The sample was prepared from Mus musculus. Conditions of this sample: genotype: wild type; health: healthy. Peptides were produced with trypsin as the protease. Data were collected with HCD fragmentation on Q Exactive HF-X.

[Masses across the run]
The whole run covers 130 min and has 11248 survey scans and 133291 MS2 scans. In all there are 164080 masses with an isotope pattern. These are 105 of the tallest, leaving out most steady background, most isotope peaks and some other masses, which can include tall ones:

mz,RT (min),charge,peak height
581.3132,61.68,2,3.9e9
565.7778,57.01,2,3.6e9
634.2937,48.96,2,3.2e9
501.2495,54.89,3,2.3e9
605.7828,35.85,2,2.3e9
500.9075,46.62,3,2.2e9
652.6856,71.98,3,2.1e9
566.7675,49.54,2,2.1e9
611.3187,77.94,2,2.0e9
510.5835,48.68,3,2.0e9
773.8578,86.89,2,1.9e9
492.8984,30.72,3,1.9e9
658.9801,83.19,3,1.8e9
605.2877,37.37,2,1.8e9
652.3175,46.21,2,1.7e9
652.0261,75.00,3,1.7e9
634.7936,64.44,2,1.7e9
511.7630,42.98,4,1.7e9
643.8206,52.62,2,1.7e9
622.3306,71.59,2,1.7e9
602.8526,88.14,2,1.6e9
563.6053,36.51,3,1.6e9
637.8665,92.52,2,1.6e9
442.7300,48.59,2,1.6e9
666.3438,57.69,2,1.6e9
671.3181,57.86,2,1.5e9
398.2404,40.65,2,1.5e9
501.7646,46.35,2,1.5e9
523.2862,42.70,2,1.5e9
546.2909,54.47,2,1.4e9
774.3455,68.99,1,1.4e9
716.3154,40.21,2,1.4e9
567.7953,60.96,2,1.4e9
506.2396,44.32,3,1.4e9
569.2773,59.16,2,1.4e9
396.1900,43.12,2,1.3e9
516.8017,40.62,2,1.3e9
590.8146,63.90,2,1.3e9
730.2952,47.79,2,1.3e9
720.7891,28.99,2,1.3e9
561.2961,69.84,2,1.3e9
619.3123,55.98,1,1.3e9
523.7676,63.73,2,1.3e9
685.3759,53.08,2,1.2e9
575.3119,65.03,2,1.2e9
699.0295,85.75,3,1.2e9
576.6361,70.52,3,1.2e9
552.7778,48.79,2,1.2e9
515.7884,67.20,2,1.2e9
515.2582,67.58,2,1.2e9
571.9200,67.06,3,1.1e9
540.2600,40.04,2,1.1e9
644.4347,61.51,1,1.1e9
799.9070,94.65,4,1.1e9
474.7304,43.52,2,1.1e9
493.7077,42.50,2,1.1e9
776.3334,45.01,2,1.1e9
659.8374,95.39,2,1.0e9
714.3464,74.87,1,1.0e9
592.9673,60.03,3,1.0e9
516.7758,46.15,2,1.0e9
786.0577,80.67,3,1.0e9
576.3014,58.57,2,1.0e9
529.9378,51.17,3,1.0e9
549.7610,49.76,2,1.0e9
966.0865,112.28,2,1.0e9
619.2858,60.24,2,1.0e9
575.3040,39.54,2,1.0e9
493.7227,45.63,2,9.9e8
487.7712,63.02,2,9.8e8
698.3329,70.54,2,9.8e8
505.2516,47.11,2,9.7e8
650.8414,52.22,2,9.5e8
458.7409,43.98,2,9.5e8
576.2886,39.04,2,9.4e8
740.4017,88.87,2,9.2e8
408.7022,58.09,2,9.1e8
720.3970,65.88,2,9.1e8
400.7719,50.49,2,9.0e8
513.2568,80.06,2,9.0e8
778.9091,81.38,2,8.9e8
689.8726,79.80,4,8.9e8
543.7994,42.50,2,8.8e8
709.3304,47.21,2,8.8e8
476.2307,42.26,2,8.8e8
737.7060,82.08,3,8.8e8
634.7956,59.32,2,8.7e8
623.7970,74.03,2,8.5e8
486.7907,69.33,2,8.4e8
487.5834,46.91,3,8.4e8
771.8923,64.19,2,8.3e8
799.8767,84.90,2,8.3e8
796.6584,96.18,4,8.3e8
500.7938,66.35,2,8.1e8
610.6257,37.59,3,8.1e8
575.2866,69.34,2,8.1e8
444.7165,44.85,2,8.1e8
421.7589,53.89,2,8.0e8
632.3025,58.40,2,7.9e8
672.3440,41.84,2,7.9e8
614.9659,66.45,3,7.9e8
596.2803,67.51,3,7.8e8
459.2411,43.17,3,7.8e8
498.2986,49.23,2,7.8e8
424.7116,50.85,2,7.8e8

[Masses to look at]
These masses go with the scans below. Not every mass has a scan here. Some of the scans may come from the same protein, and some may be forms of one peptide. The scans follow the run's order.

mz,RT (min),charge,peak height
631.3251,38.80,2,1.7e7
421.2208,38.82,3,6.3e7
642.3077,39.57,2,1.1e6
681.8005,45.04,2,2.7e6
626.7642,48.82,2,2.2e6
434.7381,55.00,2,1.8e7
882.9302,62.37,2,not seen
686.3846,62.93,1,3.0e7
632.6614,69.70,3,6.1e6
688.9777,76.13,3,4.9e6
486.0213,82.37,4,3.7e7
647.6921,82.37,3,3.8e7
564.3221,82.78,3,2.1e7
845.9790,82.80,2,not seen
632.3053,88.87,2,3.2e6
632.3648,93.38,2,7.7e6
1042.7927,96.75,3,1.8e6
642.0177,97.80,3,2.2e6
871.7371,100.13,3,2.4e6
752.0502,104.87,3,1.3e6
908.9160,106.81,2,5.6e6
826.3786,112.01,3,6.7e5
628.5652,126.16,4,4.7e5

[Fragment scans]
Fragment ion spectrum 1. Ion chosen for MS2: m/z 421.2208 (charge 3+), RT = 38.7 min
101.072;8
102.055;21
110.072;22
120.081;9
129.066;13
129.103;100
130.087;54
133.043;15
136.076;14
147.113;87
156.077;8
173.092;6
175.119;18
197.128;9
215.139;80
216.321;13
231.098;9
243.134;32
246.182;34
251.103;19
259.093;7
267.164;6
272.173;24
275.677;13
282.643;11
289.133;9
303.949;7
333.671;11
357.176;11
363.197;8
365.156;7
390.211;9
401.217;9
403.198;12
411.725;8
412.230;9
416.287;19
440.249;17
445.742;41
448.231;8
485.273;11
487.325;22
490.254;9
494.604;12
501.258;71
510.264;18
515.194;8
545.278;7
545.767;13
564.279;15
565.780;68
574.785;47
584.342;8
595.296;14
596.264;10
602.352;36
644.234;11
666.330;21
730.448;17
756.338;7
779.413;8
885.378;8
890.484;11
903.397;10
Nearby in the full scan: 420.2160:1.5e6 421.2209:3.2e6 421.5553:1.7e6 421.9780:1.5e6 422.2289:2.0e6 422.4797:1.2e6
Peak assignments:
101.07,int. AG-CO
102.06,immonium E
129.07,int. AG
129.10,y1-H2O
130.09,y1-NH3
133.04,immonium C(cam)
147.11,y1
215.14,a2
231.10,int. EE-CO
243.13,b2
246.18,y2
259.09,int. EE
289.13,int. C[Carbamidomethyl]K
357.18,int. DAGL
416.29,y4
445.74,y8++
487.33,y5
501.26,y9-H2O++
510.26,y9++
565.78,y10-H2O++
574.79,y10++
584.34,y6-H2O
602.35,y6
730.45,y7
885.38,b8-H2O
890.48,y8
903.40,b8
Ranked matches:
1. LEEC[Carbamidomethyl]KDAGLVK (0.99)
Protein: Aldo-keto reductase family 1 member C13 (Akr1c13, Q8VC28)
Likely interfering peptide: KHQALQAEIAGHEPR (4+, m/z 421.98): y1 175.12, y2 272.17, y3 401.22, y5 595.30, y6 666.33, y7 779.41

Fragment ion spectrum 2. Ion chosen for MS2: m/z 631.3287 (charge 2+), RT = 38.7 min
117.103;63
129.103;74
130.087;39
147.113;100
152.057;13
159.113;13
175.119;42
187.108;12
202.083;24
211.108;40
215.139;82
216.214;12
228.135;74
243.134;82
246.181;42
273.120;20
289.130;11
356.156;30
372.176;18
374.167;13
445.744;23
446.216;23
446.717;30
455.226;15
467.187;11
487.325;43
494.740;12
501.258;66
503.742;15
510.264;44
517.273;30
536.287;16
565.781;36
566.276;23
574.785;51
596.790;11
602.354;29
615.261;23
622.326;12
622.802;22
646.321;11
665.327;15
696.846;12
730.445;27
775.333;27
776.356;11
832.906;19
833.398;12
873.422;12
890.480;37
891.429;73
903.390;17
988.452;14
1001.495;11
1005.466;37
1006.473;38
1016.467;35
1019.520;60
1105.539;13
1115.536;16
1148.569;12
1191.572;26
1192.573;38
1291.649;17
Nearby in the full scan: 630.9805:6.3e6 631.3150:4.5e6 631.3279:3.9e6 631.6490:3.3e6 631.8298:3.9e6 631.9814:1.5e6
The same neutral mass as scan 1, at another charge and at about the same time. Recurring here: that scan's y2, y5, y6, y7, y8, y8++, y9++ and y10++.
Peak assignments:
129.10,y1-H2O
130.09,y1-NH3
147.11,y1
215.14,a2
243.13,b2
246.18,y2
372.18,b3
445.74,y8++
487.33,y5
501.26,y9-H2O++
510.26,y9++
565.78,y10-H2O++
566.28,y10-NH3++
574.79,y10++
602.35,y6
622.33,p-H2O++
730.45,y7
775.33,b6
890.48,y8
903.39,b8
1016.47,b9
1019.52,y9
1115.54,b10
1148.57,y10
Ranked matches:
1. LEEC[Carbamidomethyl]KDAGLVK (0.99)
Protein: Aldo-keto reductase family 1 member C13 (Akr1c13, Q8VC28)
Likely interfering peptide: VQNSATVSVNPEETC[Carbamidomethyl]KK (3+, m/z 630.98): b2 228.14, y4 536.29, y5 665.33, y7 891.43, y8 1005.47, y10 1191.57

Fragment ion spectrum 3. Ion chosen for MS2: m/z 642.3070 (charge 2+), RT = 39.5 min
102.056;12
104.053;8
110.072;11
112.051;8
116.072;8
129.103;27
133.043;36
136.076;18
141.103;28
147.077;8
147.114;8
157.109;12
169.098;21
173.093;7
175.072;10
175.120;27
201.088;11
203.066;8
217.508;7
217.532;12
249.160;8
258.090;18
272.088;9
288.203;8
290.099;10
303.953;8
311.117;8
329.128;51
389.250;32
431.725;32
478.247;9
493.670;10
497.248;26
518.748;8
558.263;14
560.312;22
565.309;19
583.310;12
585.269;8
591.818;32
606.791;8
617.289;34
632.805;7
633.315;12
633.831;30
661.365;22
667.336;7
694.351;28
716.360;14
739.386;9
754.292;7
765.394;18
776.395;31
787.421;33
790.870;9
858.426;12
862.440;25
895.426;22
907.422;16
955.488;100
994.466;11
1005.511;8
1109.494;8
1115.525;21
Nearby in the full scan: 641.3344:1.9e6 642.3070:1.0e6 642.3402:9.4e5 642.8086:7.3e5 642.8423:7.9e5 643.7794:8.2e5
Peak assignments:
102.06,immonium E
133.04,immonium C(cam)
141.10,a2
157.11,y1-H2O
169.10,b2
175.12,y1
311.12,b3-H2O
329.13,b3
478.25,y9++
558.26,y10++
606.79,y11++
617.29,y5
667.34,b7
716.36,y6
858.43,y8
955.49,y9
1109.49,b11
1115.53,y10
Ranked matches:
1. APC[Carbamidomethyl]PAAVPSEER (0.99)
Protein: Phosphopantothenoylcysteine decarboxylase (Ppcdc, Q8BZB2)

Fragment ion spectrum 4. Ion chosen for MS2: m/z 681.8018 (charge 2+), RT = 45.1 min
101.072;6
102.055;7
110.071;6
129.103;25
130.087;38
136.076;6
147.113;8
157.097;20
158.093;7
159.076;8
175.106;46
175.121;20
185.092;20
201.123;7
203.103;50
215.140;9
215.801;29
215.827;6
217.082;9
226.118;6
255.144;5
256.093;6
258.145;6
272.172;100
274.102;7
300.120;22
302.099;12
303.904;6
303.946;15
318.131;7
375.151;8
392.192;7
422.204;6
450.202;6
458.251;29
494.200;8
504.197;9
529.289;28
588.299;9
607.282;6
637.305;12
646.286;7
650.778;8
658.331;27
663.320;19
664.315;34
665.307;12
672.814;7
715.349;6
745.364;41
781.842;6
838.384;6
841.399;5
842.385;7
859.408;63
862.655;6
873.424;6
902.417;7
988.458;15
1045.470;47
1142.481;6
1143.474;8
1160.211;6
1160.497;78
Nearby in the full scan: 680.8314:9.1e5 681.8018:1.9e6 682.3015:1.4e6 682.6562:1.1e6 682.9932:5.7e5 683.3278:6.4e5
Peak assignments:
102.06,immonium E
158.09,y1-NH3
175.11,a2
175.12,y1
185.09,b2-H2O
203.10,b2
217.08,int. TD
255.14,y2-NH3
256.09,int. TDG-H2O
272.17,y2
274.10,int. TDG
300.12,b3-H2O
302.10,int. DGE
318.13,b3
375.15,b4
458.25,y3
504.20,b5
529.29,y4
658.33,y5
745.36,y6
841.40,y7-H2O
842.39,y7-NH3
859.41,y7
988.46,y8
1045.47,y9
1142.48,y10-H2O
1143.47,y10-NH3
1160.50,y10
Ranked matches:
1. TTDGENSEAWPR (0.99)
Protein: Mucin 17, cell surface associated (Muc17, E9PWP7)

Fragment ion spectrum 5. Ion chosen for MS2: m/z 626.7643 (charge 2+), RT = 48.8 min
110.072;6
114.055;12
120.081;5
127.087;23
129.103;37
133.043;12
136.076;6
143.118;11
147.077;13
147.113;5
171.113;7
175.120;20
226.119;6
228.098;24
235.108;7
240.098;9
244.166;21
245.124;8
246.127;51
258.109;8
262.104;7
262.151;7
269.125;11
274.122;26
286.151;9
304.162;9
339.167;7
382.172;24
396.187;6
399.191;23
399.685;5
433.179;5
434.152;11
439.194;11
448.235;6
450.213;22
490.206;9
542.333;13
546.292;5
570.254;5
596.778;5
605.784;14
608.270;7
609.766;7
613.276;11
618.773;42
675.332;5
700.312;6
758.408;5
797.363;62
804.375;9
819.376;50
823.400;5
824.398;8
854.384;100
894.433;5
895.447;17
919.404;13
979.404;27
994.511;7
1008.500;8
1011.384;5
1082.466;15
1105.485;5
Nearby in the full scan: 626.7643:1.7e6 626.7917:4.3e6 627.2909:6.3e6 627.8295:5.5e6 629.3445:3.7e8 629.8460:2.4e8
Peak assignments:
120.08,immonium F
133.04,a1
175.12,y1
246.13,a2
269.13,int. PNG
274.12,b2
434.15,b3
490.21,y9++
819.38,y8
979.40,y9
Ranked matches:
1. C[Carbamidomethyl]IC[Carbamidomethyl]PNGFGGDR (0.90)
Protein: Mucin 17, cell surface associated (Muc17, E9PWP7)

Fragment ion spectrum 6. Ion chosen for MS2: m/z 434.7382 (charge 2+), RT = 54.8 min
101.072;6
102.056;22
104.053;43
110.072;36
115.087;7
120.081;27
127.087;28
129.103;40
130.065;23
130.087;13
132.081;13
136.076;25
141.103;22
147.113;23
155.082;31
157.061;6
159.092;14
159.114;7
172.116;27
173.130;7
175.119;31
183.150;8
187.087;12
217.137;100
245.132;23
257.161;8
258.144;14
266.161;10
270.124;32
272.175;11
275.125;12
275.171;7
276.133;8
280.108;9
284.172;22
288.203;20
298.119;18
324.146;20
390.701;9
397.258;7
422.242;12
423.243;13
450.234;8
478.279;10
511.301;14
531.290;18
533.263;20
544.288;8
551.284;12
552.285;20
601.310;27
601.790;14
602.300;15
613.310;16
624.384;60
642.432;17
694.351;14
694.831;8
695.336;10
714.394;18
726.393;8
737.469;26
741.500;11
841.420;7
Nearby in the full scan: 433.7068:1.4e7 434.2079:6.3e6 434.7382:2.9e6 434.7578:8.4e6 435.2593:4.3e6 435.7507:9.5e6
Peak assignments:
127.09,a2
129.10,y1-H2O
130.09,y1-NH3
147.11,y1
155.08,b2
159.09,immonium W
422.24,b5
544.29,y4
601.31,y5
714.39,y6
Ranked matches:
1. GPLGPNWK (0.90)
Protein: Phosphatidylinositol transfer protein alpha isoform (Pitpna, P53810) (or a close relative)
Likely interfering peptide: MLLNLHK (2+, m/z 434.76): b2 245.13, y2 284.17, y3 397.26, y4 511.30, y5 624.38, y6 737.47

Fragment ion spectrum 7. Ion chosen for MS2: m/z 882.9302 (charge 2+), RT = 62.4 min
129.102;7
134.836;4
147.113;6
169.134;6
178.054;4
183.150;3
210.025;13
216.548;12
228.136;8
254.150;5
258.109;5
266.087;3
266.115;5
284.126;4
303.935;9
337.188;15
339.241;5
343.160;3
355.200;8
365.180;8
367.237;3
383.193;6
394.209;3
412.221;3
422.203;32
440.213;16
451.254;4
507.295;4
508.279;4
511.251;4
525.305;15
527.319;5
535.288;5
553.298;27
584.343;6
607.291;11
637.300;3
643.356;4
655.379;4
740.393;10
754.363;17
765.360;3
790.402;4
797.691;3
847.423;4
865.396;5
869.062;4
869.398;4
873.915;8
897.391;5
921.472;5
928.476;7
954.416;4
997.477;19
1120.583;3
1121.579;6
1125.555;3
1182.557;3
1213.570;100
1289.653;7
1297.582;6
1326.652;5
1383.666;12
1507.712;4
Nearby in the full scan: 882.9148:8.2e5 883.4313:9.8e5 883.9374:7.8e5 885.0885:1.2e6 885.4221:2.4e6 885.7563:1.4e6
Peak assignments:
258.11,b2
740.39,y6
754.36,y14++
865.40,b9
873.92,p-H2O++
997.48,y8
1182.56,y11
1297.58,y12
1507.71,y14
Ranked matches:
1. QEPLN[Deamidated]GGAPC[Carbamidomethyl]PPLEER (0.55)
Protein: Somatomedin-B and thrombospondin type-1 domain-containing protein (Sbspon, Q3UPR9), if the peptide is right

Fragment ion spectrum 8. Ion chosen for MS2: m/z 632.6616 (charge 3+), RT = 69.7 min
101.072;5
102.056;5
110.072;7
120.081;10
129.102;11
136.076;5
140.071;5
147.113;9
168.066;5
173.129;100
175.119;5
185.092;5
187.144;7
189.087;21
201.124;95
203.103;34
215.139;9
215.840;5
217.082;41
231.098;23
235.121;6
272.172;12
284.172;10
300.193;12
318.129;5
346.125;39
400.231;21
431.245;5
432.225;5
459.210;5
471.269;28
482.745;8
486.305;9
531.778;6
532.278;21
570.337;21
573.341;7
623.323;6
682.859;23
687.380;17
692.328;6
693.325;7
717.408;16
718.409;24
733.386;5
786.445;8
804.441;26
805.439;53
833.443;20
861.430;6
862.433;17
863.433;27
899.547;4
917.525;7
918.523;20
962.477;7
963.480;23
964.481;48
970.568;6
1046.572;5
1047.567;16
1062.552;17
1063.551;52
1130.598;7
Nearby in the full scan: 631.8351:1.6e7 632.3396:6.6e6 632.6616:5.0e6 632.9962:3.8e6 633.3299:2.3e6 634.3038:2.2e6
Peak assignments:
102.06,immonium E
110.07,immonium H
175.12,y1
203.10,a2
231.10,b2
318.13,b3
486.31,y4
573.34,y5
682.86,y12++
687.38,y6
733.39,y13++
786.45,y7
833.44,y15++
861.43,b16++
899.55,y8
970.57,y9
1130.60,y10
Ranked matches:
1. TESLTPHC[Carbamidomethyl]ALVNSPLTR (0.99)
Protein: Somatomedin-B and thrombospondin type-1 domain-containing protein (Sbspon, Q3UPR9)

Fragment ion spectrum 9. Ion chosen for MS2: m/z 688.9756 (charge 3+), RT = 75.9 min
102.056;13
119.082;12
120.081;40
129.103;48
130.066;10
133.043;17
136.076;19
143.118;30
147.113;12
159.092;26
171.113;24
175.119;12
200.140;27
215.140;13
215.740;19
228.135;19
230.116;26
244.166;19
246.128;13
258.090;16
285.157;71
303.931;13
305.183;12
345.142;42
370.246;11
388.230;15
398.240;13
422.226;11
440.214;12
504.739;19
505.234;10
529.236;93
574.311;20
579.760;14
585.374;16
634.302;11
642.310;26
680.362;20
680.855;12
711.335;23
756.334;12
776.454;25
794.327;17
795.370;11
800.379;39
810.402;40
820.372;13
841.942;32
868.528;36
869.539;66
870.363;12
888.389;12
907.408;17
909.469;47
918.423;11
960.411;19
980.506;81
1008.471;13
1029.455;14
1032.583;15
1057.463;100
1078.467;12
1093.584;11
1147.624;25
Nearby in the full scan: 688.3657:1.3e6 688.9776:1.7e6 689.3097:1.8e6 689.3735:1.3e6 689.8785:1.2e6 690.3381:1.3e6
Peak assignments:
120.08,immonium F
129.10,y1-H2O
133.04,immonium C(cam)
136.08,immonium Y
147.11,y1
422.23,y4
504.74,b8++
529.24,y10++
579.76,y11++
634.30,b5
642.31,y6
794.33,b6
800.38,y8
907.41,b7
960.41,y9
1008.47,b8
1057.46,y10
Ranked matches:
1. GDKWFC[Carbamidomethyl]ITPC[Carbamidomethyl]SAGYSTSK (0.99)
Protein: Mucin 17, cell surface associated (Muc17, E9PWP7)

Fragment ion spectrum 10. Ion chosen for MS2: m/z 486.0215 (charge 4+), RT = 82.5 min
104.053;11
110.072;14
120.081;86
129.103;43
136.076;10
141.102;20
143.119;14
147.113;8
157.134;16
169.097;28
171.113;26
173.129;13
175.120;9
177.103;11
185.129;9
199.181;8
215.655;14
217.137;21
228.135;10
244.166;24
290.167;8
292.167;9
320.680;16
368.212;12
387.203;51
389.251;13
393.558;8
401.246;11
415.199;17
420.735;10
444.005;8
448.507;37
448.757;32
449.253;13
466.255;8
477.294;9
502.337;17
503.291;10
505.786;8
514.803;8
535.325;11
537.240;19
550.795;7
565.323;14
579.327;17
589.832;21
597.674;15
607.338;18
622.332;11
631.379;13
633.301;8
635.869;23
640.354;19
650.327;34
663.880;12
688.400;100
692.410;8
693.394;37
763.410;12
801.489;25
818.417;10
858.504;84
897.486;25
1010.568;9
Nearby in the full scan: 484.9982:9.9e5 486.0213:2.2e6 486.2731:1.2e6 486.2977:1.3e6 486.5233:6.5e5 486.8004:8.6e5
Peak assignments:
110.07,immonium H
120.08,immonium F
129.10,y1-H2O
136.08,immonium Y
147.11,y1
228.14,b2
244.17,y2
393.56,y11+++
420.74,y7++
466.26,b9++
505.79,y9++
535.33,y4
537.24,b5
589.83,y11++
622.33,a6
633.30,b6-NH3
650.33,b6
693.39,y6
763.41,b7
897.49,y8
1010.57,y9
Ranked matches:
1. LNDGHLIPALGFGTYKPK (0.99)
Protein: Aldo-keto reductase family 1 member C13 (Akr1c13, Q8VC28)
Likely interfering peptide: IGIGELITR (2+, m/z 486.30): b2 171.11, y1 175.12, y3 389.25, y4 502.34, y5 631.38, y6 688.40, y7 801.49, y8 858.50

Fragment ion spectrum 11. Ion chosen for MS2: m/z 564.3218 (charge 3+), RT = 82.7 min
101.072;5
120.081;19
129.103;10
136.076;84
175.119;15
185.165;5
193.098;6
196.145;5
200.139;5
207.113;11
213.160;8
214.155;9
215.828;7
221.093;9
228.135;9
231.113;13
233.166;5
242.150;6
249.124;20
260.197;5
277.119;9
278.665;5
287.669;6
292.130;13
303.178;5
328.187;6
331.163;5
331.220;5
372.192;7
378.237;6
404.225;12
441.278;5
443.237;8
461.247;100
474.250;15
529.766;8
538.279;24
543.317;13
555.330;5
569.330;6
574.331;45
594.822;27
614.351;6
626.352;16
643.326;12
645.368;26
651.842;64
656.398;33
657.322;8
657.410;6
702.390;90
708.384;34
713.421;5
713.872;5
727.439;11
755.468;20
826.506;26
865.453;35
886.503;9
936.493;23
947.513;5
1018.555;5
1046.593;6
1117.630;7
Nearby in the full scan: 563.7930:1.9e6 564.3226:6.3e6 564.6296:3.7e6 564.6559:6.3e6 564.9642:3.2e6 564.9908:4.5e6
Peak assignments:
101.07,immonium Q
136.08,immonium Y
175.12,y1
185.17,int. IV-CO
193.10,int. YG-CO
213.16,int. IV
221.09,int. YG
242.15,int. GAL
278.67,y5-H2O++
287.67,y5++
292.13,int. AYG
303.18,y2
328.19,int. DIV
331.16,b3
378.24,b7++
404.23,y3
443.24,y4-H2O
461.25,y4
543.32,b5
574.33,y5
645.37,y6
656.40,b6
702.39,y7
755.47,b7
826.51,b8
865.45,y8
936.49,y9
1046.59,b10
1117.63,b11
Ranked matches:
1. SKDIVLVAYGALGTQR (0.99)
Protein: Aldo-keto reductase family 1 member C13 (Akr1c13, Q8VC28)

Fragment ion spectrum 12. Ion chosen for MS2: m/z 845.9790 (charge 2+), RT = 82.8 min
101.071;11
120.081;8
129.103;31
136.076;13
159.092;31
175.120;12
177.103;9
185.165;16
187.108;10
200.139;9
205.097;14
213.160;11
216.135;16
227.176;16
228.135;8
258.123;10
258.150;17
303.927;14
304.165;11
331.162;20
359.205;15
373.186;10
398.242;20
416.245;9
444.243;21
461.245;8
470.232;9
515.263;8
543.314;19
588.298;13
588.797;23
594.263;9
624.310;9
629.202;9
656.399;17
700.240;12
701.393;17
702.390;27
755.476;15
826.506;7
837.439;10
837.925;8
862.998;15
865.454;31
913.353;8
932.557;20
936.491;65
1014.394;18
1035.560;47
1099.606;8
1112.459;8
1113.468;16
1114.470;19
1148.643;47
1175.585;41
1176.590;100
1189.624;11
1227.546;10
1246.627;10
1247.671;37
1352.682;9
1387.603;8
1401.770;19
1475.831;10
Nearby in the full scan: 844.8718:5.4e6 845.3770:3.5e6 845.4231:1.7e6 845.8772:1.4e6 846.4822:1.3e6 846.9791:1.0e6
The same neutral mass as scan 11, at another charge and at about the same time. Shared peaks include scan 11's b5, b6, b8, y1, y4, y7, y8 and y9.
Peak assignments:
101.07,immonium Q
136.08,immonium Y
175.12,y1
216.14,b2
331.16,b3
444.24,b4
461.25,y4
543.31,b5
656.40,b6
702.39,y7
826.51,b8
865.45,y8
936.49,y9
1035.56,y10
1148.64,y11
1475.83,y14
Ranked matches:
1. SKDIVLVAYGALGTQR (0.99)
Protein: Aldo-keto reductase family 1 member C13 (Akr1c13, Q8VC28)

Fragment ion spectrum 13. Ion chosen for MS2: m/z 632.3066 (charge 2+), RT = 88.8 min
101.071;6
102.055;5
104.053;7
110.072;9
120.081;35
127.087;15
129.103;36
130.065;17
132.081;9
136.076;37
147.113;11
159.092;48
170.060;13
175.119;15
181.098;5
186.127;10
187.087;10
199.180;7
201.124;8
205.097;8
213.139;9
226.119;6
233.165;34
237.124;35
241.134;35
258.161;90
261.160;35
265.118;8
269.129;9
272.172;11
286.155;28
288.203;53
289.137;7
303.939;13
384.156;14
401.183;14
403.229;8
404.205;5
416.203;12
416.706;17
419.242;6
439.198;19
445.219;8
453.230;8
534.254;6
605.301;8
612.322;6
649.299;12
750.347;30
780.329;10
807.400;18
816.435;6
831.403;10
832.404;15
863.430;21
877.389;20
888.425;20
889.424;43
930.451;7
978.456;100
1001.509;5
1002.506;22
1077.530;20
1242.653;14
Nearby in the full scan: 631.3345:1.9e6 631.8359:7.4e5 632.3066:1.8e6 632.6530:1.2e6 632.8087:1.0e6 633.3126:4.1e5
Peak assignments:
104.05,immonium M
159.09,immonium W
175.12,y1
258.16,a2
286.16,b2
288.20,y2
401.18,b3
403.23,y3
649.30,y5
750.35,y6
863.43,y7
978.46,y8
1077.53,y9
Ranked matches:
1. WVDLTMDDIR (0.99)
Protein: Phosphatidylinositol transfer protein alpha isoform (Pitpna, P53810)
Likely interfering peptide: FLIGPEGEPFR (2+, m/z 631.33): b2 261.16, y3 419.24, y5 605.30, y7 831.40, y8 888.43, y9 1001.51

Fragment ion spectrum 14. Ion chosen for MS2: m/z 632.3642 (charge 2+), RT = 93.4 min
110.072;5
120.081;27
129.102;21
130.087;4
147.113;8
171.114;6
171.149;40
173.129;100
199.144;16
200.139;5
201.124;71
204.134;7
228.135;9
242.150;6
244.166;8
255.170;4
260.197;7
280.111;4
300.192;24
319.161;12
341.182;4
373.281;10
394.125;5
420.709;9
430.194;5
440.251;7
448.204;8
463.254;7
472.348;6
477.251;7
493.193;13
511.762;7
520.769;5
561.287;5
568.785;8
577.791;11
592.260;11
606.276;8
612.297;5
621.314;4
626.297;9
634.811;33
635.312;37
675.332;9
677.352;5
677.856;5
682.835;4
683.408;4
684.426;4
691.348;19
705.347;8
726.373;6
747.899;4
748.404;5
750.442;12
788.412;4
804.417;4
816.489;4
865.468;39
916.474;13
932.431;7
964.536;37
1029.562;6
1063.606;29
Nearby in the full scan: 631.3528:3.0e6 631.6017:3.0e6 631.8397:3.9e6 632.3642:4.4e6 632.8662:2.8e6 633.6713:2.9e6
Peak assignments:
129.10,y1-H2O
130.09,y1-NH3
147.11,y1
171.15,int. VV-CO
173.13,a2
199.14,int. VV
201.12,b2
260.20,y2
300.19,b3
373.28,y3
394.13,int. DYD
472.35,y4
493.19,int. VDYD
677.35,b6
750.44,y6
865.47,y7
964.54,y8
1063.61,y9
Ranked matches:
1. SIVVDYDVILK (0.99)
Protein: Mucin 17, cell surface associated (Muc17, E9PWP7)

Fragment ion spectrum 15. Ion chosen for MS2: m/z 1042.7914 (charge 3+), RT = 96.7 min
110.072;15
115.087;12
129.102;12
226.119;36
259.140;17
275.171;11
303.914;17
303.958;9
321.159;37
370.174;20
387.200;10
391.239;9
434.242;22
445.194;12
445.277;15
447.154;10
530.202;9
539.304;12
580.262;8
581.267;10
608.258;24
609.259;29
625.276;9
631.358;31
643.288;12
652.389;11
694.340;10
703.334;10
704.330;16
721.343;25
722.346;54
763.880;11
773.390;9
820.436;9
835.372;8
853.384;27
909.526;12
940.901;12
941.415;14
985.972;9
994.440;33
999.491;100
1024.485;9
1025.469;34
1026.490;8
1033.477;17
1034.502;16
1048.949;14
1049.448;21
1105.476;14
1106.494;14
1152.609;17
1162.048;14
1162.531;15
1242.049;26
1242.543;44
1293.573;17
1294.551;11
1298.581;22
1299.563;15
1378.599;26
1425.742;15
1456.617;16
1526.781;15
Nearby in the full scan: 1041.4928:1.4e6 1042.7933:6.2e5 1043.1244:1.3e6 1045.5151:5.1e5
Peak assignments:
110.07,immonium H
129.10,y1-H2O
275.17,y2
370.17,b4
445.19,y7-NH3++
445.28,y4
530.20,b5
625.28,b6-H2O
631.36,y5
643.29,b6
835.37,b14++
940.90,y15++
994.44,y24+++
1048.95,y17++
1049.45,y17++ M+1
1105.48,y18++
1162.05,y19++
1242.05,y20++
1242.54,y20++ M+1
1293.57,y11
1298.58,y21++
1378.60,y22++
1456.62,y12
Ranked matches:
1. SGPQC[Carbamidomethyl]LC[Carbamidomethyl]LITDTHWYSGENC[Carbamidomethyl]DWGIQK at M+1 (0.90)
Protein: Mucin 17, cell surface associated (Muc17, E9PWP7)

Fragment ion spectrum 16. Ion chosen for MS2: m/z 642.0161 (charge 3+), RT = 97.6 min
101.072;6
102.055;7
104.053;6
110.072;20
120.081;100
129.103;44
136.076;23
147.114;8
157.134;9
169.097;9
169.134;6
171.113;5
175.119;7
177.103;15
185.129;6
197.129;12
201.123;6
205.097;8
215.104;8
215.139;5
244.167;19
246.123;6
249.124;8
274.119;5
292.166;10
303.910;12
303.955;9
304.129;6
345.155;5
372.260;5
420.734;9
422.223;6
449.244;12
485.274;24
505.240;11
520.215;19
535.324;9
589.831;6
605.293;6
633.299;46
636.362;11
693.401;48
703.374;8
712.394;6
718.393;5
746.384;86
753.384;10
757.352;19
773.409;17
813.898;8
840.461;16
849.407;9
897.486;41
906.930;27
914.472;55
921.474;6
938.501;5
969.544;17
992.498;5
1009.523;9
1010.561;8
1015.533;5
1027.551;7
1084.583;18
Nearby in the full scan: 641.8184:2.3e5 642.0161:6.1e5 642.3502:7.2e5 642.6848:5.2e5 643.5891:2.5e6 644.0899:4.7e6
Compared with scan 10, the neutral mass is about 17.03 Da lighter. The peaks in common include that scan's y1, y2, y4, y6, y7++, y8, y9 and y11++. Moved by the same mass: that scan's b5 to 520.22, b6 to 633.30, b7 to 746.38.
Peak assignments:
110.07,immonium H
120.08,immonium F
129.10,y1-H2O
136.08,immonium Y
147.11,y1
157.13,int. AL-CO
169.10,int. PA
171.11,int. LG
177.10,int. GF-CO
185.13,int. AL
205.10,int. GF
244.17,y2
292.17,int. YK
372.26,y3
420.73,y7++
422.22,b8++
449.24,y8++
520.22,b5
535.32,y4
589.83,y11++
633.30,b6
636.36,y5
693.40,y6
718.39,a7
746.38,b7
840.46,y7
897.49,y8
914.47,b9
1010.56,y9
1027.55,b10
1084.58,b11
Ranked matches:
1. LN[Ammonia-loss]DGHLIPALGFGTYKPK (0.70)
Protein: Aldo-keto reductase family 1 member C13 (Akr1c13, Q8VC28), if the peptide is right

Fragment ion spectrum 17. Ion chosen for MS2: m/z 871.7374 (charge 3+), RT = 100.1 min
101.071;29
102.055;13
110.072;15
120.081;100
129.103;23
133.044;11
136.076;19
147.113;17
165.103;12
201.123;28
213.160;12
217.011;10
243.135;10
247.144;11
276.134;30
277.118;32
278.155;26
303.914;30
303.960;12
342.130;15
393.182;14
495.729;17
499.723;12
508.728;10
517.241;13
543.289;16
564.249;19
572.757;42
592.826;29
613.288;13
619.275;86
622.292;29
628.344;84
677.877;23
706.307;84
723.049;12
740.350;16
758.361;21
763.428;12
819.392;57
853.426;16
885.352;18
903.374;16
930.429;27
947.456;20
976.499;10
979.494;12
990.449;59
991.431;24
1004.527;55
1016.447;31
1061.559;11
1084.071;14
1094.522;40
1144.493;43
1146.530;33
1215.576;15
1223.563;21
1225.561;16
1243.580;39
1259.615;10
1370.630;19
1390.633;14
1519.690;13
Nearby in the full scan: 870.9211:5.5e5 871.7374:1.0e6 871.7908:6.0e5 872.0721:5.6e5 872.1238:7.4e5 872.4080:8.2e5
Peak assignments:
101.07,immonium Q
102.06,a1
120.08,immonium F
129.10,y1-H2O
147.11,y1
201.12,int. LS
247.14,int. VF
276.13,int. FQ
277.12,int. FE
278.16,y2
342.13,int. PED
393.18,y3
499.72,b8-H2O++
508.73,b8++
564.25,b9-NH3++
572.76,b9++
613.29,b10-H2O++
619.28,y5
622.29,b10++
706.31,y6
819.39,y7
885.35,b7-H2O
903.37,b7
930.43,y8-NH3
947.46,y8
1016.45,b8
1094.52,y9
1215.58,a10
1223.56,y10
1225.56,b10-H2O
1243.58,b10
1370.63,y11
1390.63,b11
1519.69,b12
Ranked matches:
1. ENEMRENLQVFEFQLSPEDMK (0.99)
Protein: a variant or close relative of Aldo-keto reductase family 1 member C13 (Akr1c13, Q8VC28)

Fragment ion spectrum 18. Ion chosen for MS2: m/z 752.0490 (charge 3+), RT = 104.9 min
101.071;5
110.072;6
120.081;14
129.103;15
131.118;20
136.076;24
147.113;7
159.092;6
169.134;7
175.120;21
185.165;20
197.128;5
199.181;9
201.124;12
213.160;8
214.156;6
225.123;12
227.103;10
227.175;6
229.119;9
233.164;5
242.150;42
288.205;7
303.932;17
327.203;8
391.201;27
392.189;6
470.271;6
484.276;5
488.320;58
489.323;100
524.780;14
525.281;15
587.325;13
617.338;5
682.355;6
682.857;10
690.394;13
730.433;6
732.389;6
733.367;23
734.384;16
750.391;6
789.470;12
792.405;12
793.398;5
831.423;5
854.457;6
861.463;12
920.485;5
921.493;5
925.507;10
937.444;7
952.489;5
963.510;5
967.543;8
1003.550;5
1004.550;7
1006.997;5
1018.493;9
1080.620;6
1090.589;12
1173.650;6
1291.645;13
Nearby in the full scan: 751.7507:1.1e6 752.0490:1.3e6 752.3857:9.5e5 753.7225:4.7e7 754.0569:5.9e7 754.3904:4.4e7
Peak assignments:
101.07,immonium Q
110.07,immonium H
129.10,y1-H2O
136.08,immonium Y
147.11,y1
214.16,a2
225.12,b2-NH3
242.15,b2
327.20,y3-CH4SO
391.20,y3
587.33,y5
732.39,b6
733.37,y6-NH3
750.39,y6
1007.00,y16++
1018.49,y8
Ranked matches:
1. LQLDYVDLYIMHYPVPM[Oxidation]K (0.90)
Protein: Aldo-keto reductase family 1 member C13 (Akr1c13, Q8VC28)
Likely interfering peptide: KVQHQDALQISDVVMASLLR (3+, m/z 751.08): y1 175.12, y2 288.21, y4 488.32, y6 690.39, y7 789.47, y10 1090.59

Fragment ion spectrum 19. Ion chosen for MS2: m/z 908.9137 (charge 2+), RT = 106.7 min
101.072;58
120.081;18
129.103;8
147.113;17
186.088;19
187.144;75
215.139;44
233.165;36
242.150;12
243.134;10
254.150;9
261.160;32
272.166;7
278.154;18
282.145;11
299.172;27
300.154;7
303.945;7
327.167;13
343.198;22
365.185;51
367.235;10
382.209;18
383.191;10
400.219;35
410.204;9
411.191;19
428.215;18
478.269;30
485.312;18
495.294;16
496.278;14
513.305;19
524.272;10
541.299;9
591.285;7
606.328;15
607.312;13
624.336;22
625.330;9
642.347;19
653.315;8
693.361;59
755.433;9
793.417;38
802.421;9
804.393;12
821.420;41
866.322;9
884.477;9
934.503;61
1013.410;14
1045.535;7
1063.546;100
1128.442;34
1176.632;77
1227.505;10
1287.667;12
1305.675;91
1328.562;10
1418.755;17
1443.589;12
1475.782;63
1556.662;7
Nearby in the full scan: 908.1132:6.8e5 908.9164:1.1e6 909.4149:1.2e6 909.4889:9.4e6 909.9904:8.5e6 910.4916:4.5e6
Peak assignments:
120.08,immonium F
233.17,a2
261.16,b2
591.29,y4
1013.41,y7
1128.44,y8
1227.51,y9
1328.56,y10
1443.59,y11
1556.66,y12
Ranked matches:
1. FLLDTVDFC[Carbamidomethyl]DTWER (0.90)
Protein: a variant or close relative of Aldo-keto reductase family 1 member C13 (Akr1c13, Q8VC28)
Likely interfering peptide: TLQGLEIELQSQLSMK (2+, m/z 909.49): y1 147.11, b2 215.14, y2 278.15, b3 343.20, y3 365.19, b4 400.22, y4 478.27, b5 513.31, y5 606.33, b6 642.35, y6 693.36, b7 755.43, y7 821.42, b8 884.48, y8 934.50, y9 1063.55, y10 1176.63, y11 1305.68, y12 1418.76, y13 1475.78

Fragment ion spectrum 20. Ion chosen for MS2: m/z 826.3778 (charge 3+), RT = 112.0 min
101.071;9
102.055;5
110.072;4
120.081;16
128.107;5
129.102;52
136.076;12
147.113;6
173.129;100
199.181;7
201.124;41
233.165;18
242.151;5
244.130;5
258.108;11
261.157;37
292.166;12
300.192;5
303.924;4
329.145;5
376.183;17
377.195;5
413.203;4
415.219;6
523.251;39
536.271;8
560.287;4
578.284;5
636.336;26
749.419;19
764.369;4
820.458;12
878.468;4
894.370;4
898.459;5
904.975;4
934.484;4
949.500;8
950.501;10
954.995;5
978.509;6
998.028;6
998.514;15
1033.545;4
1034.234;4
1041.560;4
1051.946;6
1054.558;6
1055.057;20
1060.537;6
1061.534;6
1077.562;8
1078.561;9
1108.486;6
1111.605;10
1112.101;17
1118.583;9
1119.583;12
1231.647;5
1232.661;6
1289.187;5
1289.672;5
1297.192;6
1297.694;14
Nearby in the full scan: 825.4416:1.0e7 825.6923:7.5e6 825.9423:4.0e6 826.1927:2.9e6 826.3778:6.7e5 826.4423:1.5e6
Peak assignments:
102.06,immonium E
120.08,immonium F
129.10,y1-H2O
147.11,y1
233.17,a2
261.16,b2
894.37,y13++
1051.95,y16++
1108.49,y17++
Ranked matches:
1. FLLDTVDFC[Carbamidomethyl]DTWERLEEC[Carbamidomethyl]K at M+1 (0.60)
Protein: a variant or close relative of Aldo-keto reductase family 1 member C13 (Akr1c13, Q8VC28), if the peptide is right

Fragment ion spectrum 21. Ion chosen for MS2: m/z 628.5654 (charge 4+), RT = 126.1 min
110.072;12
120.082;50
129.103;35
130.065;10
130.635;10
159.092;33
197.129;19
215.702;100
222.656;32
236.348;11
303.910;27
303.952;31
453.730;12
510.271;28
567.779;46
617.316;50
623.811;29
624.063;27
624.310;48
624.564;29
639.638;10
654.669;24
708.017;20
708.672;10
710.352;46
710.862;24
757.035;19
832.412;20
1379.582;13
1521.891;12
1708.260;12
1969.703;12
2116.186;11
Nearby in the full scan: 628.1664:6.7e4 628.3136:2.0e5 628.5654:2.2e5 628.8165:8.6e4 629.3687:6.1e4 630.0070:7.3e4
Peak assignments:
120.08,immonium F
159.09,immonium W
222.66,y3++
453.73,y7++
510.27,y8++
567.78,y9++
617.32,y10++
623.81,p-H2O++++
624.06,p-NH3++++
624.31,p-NH3++++ M+1
624.56,p-NH3++++ M+2
654.67,y15+++
708.02,y16+++
710.35,y11++
757.04,y17+++
Ranked matches:
1. QLFC[Carbamidomethyl]WLDKWVDLTMDDIRR at M+1 (0.98)
Protein: Phosphatidylinositol transfer protein alpha isoform (Pitpna, P53810)

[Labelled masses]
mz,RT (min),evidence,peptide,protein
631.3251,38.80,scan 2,LEEC[Carbamidomethyl]KDAGLVK,Akr1c13
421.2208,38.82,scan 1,LEEC[Carbamidomethyl]KDAGLVK,Akr1c13
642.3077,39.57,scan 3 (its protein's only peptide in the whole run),APC[Carbamidomethyl]PAAVPSEER,Ppcdc (rests on one peptide)
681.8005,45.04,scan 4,TTDGENSEAWPR,Muc17
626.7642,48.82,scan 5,C[Carbamidomethyl]IC[Carbamidomethyl]PNGFGGDR,Muc17
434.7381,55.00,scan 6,GPLGPNWK,Pitpna (or a close relative)
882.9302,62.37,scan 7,QEPLN[Deamidated]GGAPC[Carbamidomethyl]PPLEER (uncertain),"Sbspon, if the peptide is right"
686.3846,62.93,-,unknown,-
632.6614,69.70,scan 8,TESLTPHC[Carbamidomethyl]ALVNSPLTR,Sbspon
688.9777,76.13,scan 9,GDKWFC[Carbamidomethyl]ITPC[Carbamidomethyl]SAGYSTSK,Muc17
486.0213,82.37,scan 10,LNDGHLIPALGFGTYKPK,Akr1c13
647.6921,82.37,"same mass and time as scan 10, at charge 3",LNDGHLIPALGFGTYKPK,Akr1c13
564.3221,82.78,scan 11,SKDIVLVAYGALGTQR,Akr1c13
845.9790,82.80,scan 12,SKDIVLVAYGALGTQR,Akr1c13
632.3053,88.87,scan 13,WVDLTMDDIR,Pitpna
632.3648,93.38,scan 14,SIVVDYDVILK,Muc17
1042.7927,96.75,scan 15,SGPQC[Carbamidomethyl]LC[Carbamidomethyl]LITDTHWYSGENC[Carbamidomethyl]DWGIQK at M+1,Muc17
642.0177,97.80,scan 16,LN[Ammonia-loss]DGHLIPALGFGTYKPK (uncertain),"Akr1c13, if the peptide is right"
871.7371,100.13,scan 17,ENEMRENLQVFEFQLSPEDMK,a variant or close relative of Akr1c13
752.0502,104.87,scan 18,LQLDYVDLYIMHYPVPM[Oxidation]K,Akr1c13
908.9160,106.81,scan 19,FLLDTVDFC[Carbamidomethyl]DTWER,a variant or close relative of Akr1c13
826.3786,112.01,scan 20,FLLDTVDFC[Carbamidomethyl]DTWERLEEC[Carbamidomethyl]K at M+1 (uncertain),"a variant or close relative of Akr1c13, if the peptide is right"
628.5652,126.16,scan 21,QLFC[Carbamidomethyl]WLDKWVDLTMDDIRR at M+1,Pitpna

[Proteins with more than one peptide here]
- Scans 1, 2, 10, 11, 12, 17, 18 and 19: 6 peptides of Aldo-keto reductase family 1 member C13 (Akr1c13, Q8VC28) or of its close relatives. Scans 16 and 20 may belong here too.
- Scans 4, 5, 9, 14 and 15: 5 peptides of Mucin 17, cell surface associated (Muc17, E9PWP7). These scans cover residues 64-75, 4132-4142, 4247-4257, 4339-4356 and 4368-4393 of its 4499 residues.
- Scans 6, 13 and 21: 3 peptides of Phosphatidylinositol transfer protein alpha isoform (Pitpna, P53810). These scans cover residues 172-179 and 228-246 of its 271 residues. 1 of the peptides could also come from a close relative.